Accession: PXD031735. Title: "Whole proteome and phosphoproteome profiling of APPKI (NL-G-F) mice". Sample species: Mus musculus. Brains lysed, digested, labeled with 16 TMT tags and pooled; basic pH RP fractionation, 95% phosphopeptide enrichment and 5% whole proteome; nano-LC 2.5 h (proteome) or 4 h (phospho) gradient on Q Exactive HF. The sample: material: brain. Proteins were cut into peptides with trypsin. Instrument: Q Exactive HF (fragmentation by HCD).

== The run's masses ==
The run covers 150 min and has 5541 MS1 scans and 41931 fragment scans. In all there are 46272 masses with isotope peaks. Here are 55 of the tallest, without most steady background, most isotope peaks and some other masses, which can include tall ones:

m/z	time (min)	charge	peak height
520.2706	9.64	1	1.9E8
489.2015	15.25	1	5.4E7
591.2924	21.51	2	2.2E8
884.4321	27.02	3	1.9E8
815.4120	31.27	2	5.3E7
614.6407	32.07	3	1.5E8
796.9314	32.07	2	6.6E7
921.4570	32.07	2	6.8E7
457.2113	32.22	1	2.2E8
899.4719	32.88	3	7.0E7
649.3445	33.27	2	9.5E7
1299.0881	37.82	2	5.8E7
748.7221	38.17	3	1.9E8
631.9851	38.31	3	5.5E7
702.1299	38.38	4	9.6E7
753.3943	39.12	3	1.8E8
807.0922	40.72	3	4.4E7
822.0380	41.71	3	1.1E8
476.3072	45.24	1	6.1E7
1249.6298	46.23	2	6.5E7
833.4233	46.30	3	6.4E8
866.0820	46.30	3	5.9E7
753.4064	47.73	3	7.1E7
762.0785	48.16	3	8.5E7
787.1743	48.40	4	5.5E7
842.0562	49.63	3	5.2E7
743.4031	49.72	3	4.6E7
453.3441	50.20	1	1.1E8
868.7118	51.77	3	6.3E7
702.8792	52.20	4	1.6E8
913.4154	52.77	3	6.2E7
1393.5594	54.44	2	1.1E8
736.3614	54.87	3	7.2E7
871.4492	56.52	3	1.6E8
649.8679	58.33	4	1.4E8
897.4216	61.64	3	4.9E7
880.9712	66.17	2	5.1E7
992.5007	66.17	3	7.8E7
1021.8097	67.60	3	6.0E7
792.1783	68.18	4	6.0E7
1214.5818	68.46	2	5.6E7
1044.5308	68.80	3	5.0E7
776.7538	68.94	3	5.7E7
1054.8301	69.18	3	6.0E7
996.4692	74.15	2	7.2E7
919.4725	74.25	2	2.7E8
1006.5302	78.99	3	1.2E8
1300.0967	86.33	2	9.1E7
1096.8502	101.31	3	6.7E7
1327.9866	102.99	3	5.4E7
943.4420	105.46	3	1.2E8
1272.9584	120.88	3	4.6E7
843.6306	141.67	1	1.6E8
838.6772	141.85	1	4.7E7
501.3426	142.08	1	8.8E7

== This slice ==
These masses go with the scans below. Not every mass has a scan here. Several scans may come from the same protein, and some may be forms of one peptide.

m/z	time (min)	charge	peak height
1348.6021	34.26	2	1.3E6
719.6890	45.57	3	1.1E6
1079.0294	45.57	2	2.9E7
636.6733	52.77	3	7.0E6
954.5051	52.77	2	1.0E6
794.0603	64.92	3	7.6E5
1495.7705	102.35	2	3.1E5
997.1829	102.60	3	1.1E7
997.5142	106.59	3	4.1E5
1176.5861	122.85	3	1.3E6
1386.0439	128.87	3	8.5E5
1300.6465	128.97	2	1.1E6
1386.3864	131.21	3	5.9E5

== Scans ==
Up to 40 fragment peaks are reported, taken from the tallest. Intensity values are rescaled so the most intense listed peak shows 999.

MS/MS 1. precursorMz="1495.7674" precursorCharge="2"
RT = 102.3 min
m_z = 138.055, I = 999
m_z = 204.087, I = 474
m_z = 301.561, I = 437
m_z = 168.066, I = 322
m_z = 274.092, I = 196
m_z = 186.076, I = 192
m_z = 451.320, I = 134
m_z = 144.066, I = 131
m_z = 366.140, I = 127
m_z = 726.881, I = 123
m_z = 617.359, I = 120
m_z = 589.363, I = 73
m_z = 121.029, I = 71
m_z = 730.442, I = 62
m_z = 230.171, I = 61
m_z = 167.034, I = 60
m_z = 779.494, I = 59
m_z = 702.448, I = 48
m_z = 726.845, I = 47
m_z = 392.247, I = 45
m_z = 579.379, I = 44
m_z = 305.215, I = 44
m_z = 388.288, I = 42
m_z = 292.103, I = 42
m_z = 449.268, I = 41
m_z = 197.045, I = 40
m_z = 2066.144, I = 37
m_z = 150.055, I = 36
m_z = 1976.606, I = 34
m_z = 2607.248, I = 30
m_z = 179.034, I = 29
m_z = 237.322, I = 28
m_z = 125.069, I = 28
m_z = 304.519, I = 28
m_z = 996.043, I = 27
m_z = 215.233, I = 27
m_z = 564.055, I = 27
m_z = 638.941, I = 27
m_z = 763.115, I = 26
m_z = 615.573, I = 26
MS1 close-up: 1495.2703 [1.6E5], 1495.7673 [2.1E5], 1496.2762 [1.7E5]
What each peak is:
mz,ion
451.32,y1 +K[TMTpro]
579.38,y2 +Q
779.49,y4 +SI
392.25,b1 +[TMTpro]-S
449.27,b2 +G
617.36,b4 +PA
730.44,b5 +L
589.36,a4
702.45,a5
305.22,whole tag
Best match: [TMTpro]-SGPALPPEGTLARS[Phospho]PS[Phospho]IDSIQK[TMTpro] selected as M+1
Estimated confidence: 55%
Other possibilities: [TMTpro]-SGPALPPEGT[Phospho]LARS[Phospho]PSIDSIQK[TMTpro] selected as M+1 (25%); [TMTpro]-SGPALPPEGT[Phospho]LARSPS[Phospho]IDSIQK[TMTpro] selected as M+1 (10%)

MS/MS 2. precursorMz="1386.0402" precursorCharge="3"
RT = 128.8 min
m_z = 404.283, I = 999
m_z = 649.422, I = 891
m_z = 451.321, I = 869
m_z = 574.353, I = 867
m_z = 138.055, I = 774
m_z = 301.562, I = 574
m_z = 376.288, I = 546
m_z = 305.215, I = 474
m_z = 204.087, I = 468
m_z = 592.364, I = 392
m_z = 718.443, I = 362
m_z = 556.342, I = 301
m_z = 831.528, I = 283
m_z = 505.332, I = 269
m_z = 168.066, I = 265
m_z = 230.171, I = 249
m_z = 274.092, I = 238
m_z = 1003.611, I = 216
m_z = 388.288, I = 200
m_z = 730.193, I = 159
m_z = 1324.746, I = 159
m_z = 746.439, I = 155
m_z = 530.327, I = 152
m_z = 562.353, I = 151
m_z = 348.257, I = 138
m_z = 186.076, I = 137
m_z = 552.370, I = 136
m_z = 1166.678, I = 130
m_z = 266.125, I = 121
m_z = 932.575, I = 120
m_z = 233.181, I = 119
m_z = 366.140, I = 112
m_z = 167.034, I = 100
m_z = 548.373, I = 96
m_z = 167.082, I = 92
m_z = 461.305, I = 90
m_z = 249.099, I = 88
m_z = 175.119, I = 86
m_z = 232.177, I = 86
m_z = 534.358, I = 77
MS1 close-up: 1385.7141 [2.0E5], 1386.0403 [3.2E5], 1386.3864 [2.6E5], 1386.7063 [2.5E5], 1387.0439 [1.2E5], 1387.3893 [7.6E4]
What each peak is:
mz,ion
451.32,y1 +K[TMTpro]
552.37,y2 +T
649.42,y3 +P
404.28,b1 +[TMTpro]-V
505.33,b2 +T
592.36,b3 +S
534.36,y2-H2O
718.44,y4-H3PO4
831.53,y5-H3PO4
932.58,y6-H3PO4
1003.61,y7-H3PO4
1166.68,y8-H3PO4
1324.75,y10-H3PO4
574.35,b3-H2O
376.29,a1
266.13,HQ internal
305.22,whole tag
Best match: [TMTpro]-VTSPPT[Phospho]VQSTISSSPIHQLSSTIGTYATLS[Phospho]PTK[TMTpro] selected as M+1
Estimated confidence: 30%
Other possibilities: [TMTpro]-VTSPPTVQSTISSS[Phospho]PIHQLSSTIGTYATLS[Phospho]PTK[TMTpro] selected as M+1 (15%); [TMTpro]-VTSPPTVQS[Phospho]TISSSPIHQLSSTIGTYATLS[Phospho]PTK[TMTpro] selected as M+1 (10%); [TMTpro]-VTS[Phospho]PPTVQSTISSSPIHQLSSTIGTYATLS[Phospho]PTK[TMTpro] selected as M+1 (5%)

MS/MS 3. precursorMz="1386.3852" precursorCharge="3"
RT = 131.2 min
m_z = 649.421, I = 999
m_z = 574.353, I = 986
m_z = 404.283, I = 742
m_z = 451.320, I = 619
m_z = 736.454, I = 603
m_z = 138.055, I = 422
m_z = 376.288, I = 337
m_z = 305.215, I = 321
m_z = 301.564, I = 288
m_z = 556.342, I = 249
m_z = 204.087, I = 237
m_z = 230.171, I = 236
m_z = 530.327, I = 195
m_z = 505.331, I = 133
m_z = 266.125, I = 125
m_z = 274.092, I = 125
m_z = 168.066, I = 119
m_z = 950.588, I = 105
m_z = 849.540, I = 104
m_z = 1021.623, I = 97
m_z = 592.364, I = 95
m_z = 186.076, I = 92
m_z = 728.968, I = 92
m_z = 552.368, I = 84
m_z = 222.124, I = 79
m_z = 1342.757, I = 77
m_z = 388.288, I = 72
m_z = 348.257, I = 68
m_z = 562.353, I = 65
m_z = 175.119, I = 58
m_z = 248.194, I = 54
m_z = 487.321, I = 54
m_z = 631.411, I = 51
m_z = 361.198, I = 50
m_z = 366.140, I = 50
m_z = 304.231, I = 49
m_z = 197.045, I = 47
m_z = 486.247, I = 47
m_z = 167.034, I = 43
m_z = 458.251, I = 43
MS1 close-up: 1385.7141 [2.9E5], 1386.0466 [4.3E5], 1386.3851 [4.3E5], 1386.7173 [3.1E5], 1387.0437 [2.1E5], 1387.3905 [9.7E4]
What each peak is: nothing assigned
Best match: none found

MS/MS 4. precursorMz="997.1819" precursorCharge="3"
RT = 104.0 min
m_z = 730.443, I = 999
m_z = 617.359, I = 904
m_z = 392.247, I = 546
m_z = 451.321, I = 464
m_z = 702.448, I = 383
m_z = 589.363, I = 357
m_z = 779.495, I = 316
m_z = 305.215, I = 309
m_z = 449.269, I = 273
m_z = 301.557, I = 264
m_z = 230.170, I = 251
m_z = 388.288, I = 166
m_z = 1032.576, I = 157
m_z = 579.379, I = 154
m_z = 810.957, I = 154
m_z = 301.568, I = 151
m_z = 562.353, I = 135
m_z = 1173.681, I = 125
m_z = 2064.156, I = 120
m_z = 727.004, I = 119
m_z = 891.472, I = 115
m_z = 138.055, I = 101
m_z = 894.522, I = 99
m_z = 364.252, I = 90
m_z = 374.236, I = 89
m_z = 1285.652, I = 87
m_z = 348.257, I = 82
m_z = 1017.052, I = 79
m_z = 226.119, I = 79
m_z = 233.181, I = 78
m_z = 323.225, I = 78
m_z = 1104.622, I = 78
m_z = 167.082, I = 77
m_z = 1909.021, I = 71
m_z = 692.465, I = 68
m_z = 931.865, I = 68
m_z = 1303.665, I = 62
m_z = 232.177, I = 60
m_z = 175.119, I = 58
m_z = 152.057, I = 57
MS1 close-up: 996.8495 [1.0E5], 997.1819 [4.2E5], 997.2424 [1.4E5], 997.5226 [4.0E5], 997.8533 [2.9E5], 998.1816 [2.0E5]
What each peak is:
mz,ion
451.32,y1 +K[TMTpro]
579.38,y2 +Q
692.47,y3 +I
779.50,y4 +S
894.52,y5 +D
392.25,b1 +[TMTpro]-S
449.27,b2 +G
617.36,b4 +PA
730.44,b5 +L
562.35,y2-NH3
1173.68,y8-H3PO4
891.47,y13-H3PO4^2+
810.96,b14-H3PO4^2+
364.25,a1
589.36,a4
702.45,a5
226.12,GPA internal
305.22,whole tag
Best match: [TMTpro]-SGPALPPEGTLARS[Phospho]PS[Phospho]IDSIQK[TMTpro]
Estimated confidence: 90%
Other possibilities: [TMTpro]-SGPALPPEGT[Phospho]LARSPS[Phospho]IDSIQK[TMTpro] (10%)

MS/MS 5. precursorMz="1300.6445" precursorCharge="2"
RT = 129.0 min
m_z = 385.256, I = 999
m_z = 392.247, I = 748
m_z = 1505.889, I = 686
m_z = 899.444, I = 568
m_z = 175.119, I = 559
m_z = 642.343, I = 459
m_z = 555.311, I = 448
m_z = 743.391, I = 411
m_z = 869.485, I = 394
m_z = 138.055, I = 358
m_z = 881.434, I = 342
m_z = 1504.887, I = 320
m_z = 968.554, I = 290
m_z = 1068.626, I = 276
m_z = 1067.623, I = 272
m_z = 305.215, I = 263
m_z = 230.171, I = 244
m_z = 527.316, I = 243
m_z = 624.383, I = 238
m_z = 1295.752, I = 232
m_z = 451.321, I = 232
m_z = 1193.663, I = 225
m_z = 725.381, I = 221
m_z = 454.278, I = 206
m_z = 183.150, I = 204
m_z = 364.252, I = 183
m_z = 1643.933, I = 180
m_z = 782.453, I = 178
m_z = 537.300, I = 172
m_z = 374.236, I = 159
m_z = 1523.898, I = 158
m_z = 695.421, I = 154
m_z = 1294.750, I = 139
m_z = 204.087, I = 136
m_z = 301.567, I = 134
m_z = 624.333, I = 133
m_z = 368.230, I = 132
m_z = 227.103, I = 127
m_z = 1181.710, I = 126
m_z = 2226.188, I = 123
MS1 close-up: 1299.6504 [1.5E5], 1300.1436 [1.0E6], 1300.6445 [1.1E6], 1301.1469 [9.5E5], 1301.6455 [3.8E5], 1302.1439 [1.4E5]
What each peak is:
mz,ion
175.12,y1 +R
385.26,y3 +PI
392.25,b1 +[TMTpro]-S
555.31,b2 +Y
642.34,b3 +S
743.39,b4 +T
368.23,y3-NH3
454.28,y4-H3PO4
624.38,y6-H3PO4
695.42,y7-H3PO4
782.45,y8-H3PO4
869.49,y9-H3PO4
968.55,y10-H3PO4
1067.62,y11-H3PO4
1294.75,y13-H3PO4
1504.89,y15-H3PO4
537.30,b2-H2O
624.33,b3-H2O
725.38,b4-H2O
899.44,b6-H3PO4
364.25,a1
527.32,a2
305.22,whole tag
1068.63,y11-H3PO4 isotope
1295.75,y13-H3PO4 isotope
1505.89,y15-H3PO4 isotope
Best match: [TMTpro]-SYSTSS[Phospho]PINIVVSSAGLS[Phospho]PIR selected as M+1
Estimated confidence: 80%
Other possibilities: [TMTpro]-SYSTS[Phospho]SPINIVVSSAGLS[Phospho]PIR selected as M+1 (15%)

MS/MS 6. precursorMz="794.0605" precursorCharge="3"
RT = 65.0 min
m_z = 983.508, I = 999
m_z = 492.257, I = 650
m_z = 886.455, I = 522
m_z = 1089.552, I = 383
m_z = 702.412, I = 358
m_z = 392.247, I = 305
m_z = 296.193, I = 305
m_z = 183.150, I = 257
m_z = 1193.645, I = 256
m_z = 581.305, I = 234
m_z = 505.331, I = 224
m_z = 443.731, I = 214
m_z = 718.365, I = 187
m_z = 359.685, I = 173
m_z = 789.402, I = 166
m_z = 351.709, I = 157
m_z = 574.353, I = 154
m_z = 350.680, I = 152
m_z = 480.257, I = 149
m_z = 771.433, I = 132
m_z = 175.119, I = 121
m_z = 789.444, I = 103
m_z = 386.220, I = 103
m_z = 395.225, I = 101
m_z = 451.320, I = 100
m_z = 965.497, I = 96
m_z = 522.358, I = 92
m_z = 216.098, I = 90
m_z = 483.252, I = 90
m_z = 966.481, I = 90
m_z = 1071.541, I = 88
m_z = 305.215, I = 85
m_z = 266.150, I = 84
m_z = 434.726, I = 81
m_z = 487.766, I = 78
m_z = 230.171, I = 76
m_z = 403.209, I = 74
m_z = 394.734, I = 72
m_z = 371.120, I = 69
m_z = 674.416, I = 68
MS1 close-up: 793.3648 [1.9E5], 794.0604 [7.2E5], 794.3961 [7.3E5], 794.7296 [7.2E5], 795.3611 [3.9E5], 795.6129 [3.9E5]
What each peak is:
mz,ion
175.12,y1 +R
480.26,y4 +GTF
581.31,y5 +T
718.37,y6 +H
359.69,y6^2+
789.40,y7 +A
886.46,y8 +P
443.73,y8^2+
983.51,y9 +P
492.26,y9^2+
1193.65,y11 +PL
392.25,b1 +[TMTpro]-S
505.33,b2 +L
350.68,y6-H2O^2+
434.73,y8-H2O^2+
965.50,y9-H2O
966.48,y9-NH3
483.25,y9-H2O^2+
574.35,b3-H3PO4
702.41,b4-H3PO4
789.44,b5-H3PO4
1089.55,b8-H3PO4
216.10,QS internal
266.15,PPA internal
403.21,PPAH internal
305.22,whole tag
Best match: [TMTpro]-SLS[Phospho]QSQGDPLPPAHTGTFR
Estimated confidence: 95%
Other possibilities: [TMTpro]-SLSQS[Phospho]QGDPLPPAHTGTFR (5%)

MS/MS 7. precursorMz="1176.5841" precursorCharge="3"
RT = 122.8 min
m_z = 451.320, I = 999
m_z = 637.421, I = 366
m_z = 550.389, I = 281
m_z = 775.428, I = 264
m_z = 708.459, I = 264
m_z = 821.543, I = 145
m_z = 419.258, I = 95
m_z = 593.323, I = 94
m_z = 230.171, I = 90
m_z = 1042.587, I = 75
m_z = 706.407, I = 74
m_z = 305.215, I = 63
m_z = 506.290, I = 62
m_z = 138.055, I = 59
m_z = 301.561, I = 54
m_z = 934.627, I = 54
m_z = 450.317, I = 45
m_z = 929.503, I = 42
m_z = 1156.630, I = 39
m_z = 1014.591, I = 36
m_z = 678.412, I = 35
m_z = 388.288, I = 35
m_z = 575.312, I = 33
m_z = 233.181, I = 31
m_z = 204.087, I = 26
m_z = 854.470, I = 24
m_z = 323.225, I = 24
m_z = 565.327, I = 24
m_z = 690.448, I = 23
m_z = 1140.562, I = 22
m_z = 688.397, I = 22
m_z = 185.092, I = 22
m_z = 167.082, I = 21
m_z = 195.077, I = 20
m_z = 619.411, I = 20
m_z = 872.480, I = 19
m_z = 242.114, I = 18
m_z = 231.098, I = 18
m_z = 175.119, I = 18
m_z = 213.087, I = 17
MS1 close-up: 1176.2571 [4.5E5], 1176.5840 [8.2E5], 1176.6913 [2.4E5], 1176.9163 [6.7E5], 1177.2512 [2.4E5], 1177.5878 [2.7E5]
What each peak is:
mz,ion
451.32,y1 +K[TMTpro]
550.39,y2 +V
637.42,y3 +S
708.46,y4 +A
821.54,y5 +L
934.63,y6 +I
419.26,b1 +[TMTpro]-N
506.29,b2 +S
593.32,b3 +S
706.41,b4 +L
1140.56,b8
619.41,y3-H2O
690.45,y4-H2O
575.31,b3-H2O
688.40,b4-H2O
775.43,b5-H3PO4
872.48,b6-H3PO4
929.50,b7-H3PO4
1042.59,b8-H3PO4
1156.63,b9-H3PO4
565.33,a3
678.41,a4
213.09,ET-H2O internal
231.10,ET internal
305.22,whole tag
Best match: [TMTpro]-NSSLS[Phospho]PGLNTSN[Deamidated]GDGSETETTSAILASVK[TMTpro] selected as M+1
Estimated confidence: 85%
Other possibilities: none close

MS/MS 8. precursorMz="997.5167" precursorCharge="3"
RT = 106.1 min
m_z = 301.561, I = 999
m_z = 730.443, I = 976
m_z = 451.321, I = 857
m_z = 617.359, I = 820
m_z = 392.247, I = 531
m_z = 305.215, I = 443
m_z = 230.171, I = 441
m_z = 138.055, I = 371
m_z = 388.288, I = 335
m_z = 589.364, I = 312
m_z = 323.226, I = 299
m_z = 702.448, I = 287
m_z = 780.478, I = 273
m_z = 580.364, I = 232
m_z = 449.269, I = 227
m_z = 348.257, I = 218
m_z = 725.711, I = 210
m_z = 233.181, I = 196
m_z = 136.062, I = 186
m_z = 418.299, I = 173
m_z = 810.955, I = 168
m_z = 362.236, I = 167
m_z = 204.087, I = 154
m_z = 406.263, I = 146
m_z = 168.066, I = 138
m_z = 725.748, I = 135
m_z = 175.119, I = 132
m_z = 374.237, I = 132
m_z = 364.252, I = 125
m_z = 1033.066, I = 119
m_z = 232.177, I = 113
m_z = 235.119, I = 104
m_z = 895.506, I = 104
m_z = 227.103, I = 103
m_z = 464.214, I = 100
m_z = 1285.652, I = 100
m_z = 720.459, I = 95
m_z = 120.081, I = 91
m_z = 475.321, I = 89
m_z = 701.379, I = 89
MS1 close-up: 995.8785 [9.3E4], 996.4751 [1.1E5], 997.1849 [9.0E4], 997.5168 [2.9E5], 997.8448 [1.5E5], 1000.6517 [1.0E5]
What each peak is:
mz,ion
451.32,y1 +K[TMTpro]
392.25,b1 +[TMTpro]-S
449.27,b2 +G
617.36,b4 +PA
730.44,b5 +L
810.96,b14-H3PO4^2+
364.25,a1
589.36,a4
702.45,a5
305.22,whole tag
Best match: [TMTpro]-SGPALPPEGTLARS[Phospho]PSIDS[Phospho]IQK[TMTpro] selected as M+1
Estimated confidence: 45%
Other possibilities: [TMTpro]-SGPALPPEGTLARS[Phospho]PSIDS[Phospho]IQ[Deamidated]K[TMTpro] (20%); [TMTpro]-SGPALPPEGTLARS[Phospho]PS[Phospho]IDSIQK[TMTpro] selected as M+1 (10%); [TMTpro]-SGPALPPEGT[Phospho]LARSPSIDS[Phospho]IQK[TMTpro] selected as M+1 (5%)

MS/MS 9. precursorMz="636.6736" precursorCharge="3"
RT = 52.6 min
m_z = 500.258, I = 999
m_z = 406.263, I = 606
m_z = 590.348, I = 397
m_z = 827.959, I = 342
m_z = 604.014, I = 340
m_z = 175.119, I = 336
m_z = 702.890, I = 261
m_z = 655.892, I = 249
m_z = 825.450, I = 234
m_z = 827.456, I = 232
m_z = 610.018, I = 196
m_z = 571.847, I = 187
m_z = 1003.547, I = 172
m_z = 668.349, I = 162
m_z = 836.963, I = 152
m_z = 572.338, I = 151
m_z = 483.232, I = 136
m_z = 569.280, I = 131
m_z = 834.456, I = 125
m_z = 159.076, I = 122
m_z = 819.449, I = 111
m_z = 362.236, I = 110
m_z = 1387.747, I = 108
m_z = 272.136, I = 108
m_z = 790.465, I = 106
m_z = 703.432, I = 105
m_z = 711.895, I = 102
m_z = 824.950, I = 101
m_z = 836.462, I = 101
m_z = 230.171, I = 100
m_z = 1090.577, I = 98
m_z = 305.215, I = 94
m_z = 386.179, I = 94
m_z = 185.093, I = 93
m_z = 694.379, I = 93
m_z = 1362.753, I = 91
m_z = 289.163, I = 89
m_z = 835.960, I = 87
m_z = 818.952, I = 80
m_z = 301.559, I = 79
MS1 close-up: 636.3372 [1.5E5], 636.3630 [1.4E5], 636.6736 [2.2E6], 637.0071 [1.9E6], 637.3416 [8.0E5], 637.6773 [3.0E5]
What each peak is:
mz,ion
175.12,y1 +R
289.16,y2 +N
500.26,y4 +PN
406.26,b1 +[TMTpro]-T
590.35,b3 +PS
703.43,b4 +I
790.47,b5 +S
571.85,b8^2+ +PVR
272.14,y2-NH3
386.18,y3-NH3
483.23,y4-NH3
569.28,y5-H3PO4
668.35,y6-H3PO4
702.89,y13-H3PO4^2+
572.34,b3-H2O
655.89,b10-H3PO4^2+
604.01,prec-H3PO4^3+
185.09,PS internal
305.22,whole tag
Best match: [TMTpro]-TPSISPVRVS[Phospho]PNNR
Estimated confidence: 99%
Other possibilities: none close

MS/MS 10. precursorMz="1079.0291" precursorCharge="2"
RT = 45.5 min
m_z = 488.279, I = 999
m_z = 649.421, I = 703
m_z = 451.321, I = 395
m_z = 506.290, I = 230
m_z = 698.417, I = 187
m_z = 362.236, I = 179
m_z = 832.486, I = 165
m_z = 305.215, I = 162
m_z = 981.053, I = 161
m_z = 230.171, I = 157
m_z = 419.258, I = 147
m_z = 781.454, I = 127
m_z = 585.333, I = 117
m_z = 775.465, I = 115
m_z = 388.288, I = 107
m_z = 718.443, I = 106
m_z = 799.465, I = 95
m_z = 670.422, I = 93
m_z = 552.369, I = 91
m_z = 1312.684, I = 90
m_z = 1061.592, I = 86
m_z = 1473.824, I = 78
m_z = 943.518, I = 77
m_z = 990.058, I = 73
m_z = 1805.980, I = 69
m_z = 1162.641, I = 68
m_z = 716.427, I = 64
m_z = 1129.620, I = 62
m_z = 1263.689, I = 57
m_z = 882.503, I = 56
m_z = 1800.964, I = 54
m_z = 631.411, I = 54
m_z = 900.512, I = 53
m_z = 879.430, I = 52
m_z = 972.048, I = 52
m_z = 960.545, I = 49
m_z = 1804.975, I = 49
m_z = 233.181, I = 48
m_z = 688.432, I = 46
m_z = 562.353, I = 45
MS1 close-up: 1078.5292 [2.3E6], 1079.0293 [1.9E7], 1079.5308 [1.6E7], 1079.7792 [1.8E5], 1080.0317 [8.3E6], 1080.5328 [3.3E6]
What each peak is:
mz,ion
451.32,y1 +K[TMTpro]
552.37,y2 +T
649.42,y3 +P
362.24,b1 +[TMTpro]-G
419.26,b2 +G
631.41,y3-H2O
718.44,y4-H3PO4
775.47,y5-H3PO4
832.49,y6-H3PO4
960.55,y7-H3PO4
1061.59,y8-H3PO4
1162.64,y9-H3PO4
1263.69,y10-H3PO4
1473.82,y12-H3PO4
488.28,b3-H3PO4
585.33,b4-H3PO4
698.42,b5-H3PO4
799.47,b6-H3PO4
879.43,b6-H2O
900.51,b7-H3PO4
1129.62,b9-H3PO4
305.22,whole tag
Best match: [TMTpro]-GGS[Phospho]PLTTTQGGS[Phospho]PTK[TMTpro]
Estimated confidence: 99%
Other possibilities: none close

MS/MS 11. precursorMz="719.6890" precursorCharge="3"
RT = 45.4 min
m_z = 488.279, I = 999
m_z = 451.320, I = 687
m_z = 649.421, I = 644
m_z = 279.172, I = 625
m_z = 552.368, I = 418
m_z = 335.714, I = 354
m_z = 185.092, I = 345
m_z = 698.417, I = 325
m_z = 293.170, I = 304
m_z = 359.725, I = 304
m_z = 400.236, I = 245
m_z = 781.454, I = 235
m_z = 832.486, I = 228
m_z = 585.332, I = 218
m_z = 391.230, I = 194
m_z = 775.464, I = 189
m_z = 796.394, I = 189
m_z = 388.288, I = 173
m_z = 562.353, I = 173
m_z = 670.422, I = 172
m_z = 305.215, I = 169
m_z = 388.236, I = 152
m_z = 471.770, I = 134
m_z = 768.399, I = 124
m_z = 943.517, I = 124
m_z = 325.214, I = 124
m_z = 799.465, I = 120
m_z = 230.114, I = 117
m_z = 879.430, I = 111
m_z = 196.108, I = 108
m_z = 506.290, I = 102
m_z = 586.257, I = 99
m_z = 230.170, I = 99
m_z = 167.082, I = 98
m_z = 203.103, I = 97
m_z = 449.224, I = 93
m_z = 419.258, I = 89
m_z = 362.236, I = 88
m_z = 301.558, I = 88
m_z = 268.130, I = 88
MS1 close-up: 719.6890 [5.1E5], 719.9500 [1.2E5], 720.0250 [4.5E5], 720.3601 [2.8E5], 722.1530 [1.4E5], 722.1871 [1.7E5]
The same neutral mass as scan 10, at another charge and at about the same time. The peaks in common include that scan's b1, b2, y1, y2 and y3.
What each peak is:
mz,ion
451.32,y1 +K[TMTpro]
552.37,y2 +T
649.42,y3 +P
325.21,y3^2+
362.24,b1 +[TMTpro]-G
419.26,b2 +G
586.26,b3 +S[Phospho]
796.39,b5 +PL
359.73,y4-H3PO4^2+
775.46,y5-H3PO4
388.24,y5-H3PO4^2+
832.49,y6-H3PO4
488.28,b3-H3PO4
585.33,b4-H3PO4
698.42,b5-H3PO4
799.47,b6-H3PO4
879.43,b6-H2O
768.40,a5
185.09,TT-H2O internal
203.10,TT internal
230.11,TQ internal
305.22,whole tag
Best match: [TMTpro]-GGS[Phospho]PLTTTQGGS[Phospho]PTK[TMTpro]
Estimated confidence: 99%
Other possibilities: none close

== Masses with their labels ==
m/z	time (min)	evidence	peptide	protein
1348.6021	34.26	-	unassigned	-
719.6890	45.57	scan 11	[TMTpro]-GGS[Phospho]PLTTTQGGS[Phospho]PTK[TMTpro]	Ctnnd2
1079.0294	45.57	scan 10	[TMTpro]-GGS[Phospho]PLTTTQGGS[Phospho]PTK[TMTpro]	Ctnnd2
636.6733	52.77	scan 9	[TMTpro]-TPSISPVRVS[Phospho]PNNR	Ctnnd2
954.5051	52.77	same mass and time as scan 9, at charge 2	[TMTpro]-TPSISPVRVS[Phospho]PNNR	Ctnnd2
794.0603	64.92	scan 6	[TMTpro]-SLS[Phospho]QSQGDPLPPAHTGTFR (site uncertain)	Ctnnd2
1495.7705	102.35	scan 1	[TMTpro]-SGPALPPEGTLARS[Phospho]PS[Phospho]IDSIQK[TMTpro] selected as M+1 (site uncertain)	Ctnnd2
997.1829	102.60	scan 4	[TMTpro]-SGPALPPEGTLARS[Phospho]PS[Phospho]IDSIQK[TMTpro] (site uncertain)	Ctnnd2
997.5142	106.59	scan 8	[TMTpro]-SGPALPPEGTLARS[Phospho]PSIDS[Phospho]IQK[TMTpro] selected as M+1 (modification uncertain)	Ctnnd2
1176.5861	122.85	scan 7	[TMTpro]-NSSLS[Phospho]PGLNTSN[Deamidated]GDGSETETTSAILASVK[TMTpro] selected as M+1	Ctnnd2
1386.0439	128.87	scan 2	[TMTpro]-VTSPPT[Phospho]VQSTISSSPIHQLSSTIGTYATLS[Phospho]PTK[TMTpro] selected as M+1 (only a guess)	Ctnnd2, if the peptide is right
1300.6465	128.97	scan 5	[TMTpro]-SYSTSS[Phospho]PINIVVSSAGLS[Phospho]PIR selected as M+1 (site uncertain)	Ctnnd2
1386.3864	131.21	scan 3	unassigned	-

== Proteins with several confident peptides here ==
- Scans 1, 4, 5, 6, 7, 8, 9, 10 and 11: 6 peptides of Catenin delta-2 (Ctnnd2, O35927). These scans cover residues 28-56, 262-276, 307-327, 433-451, 516-537 and 1078-1091 of its 1247 residues. Scan 2 may belong here too.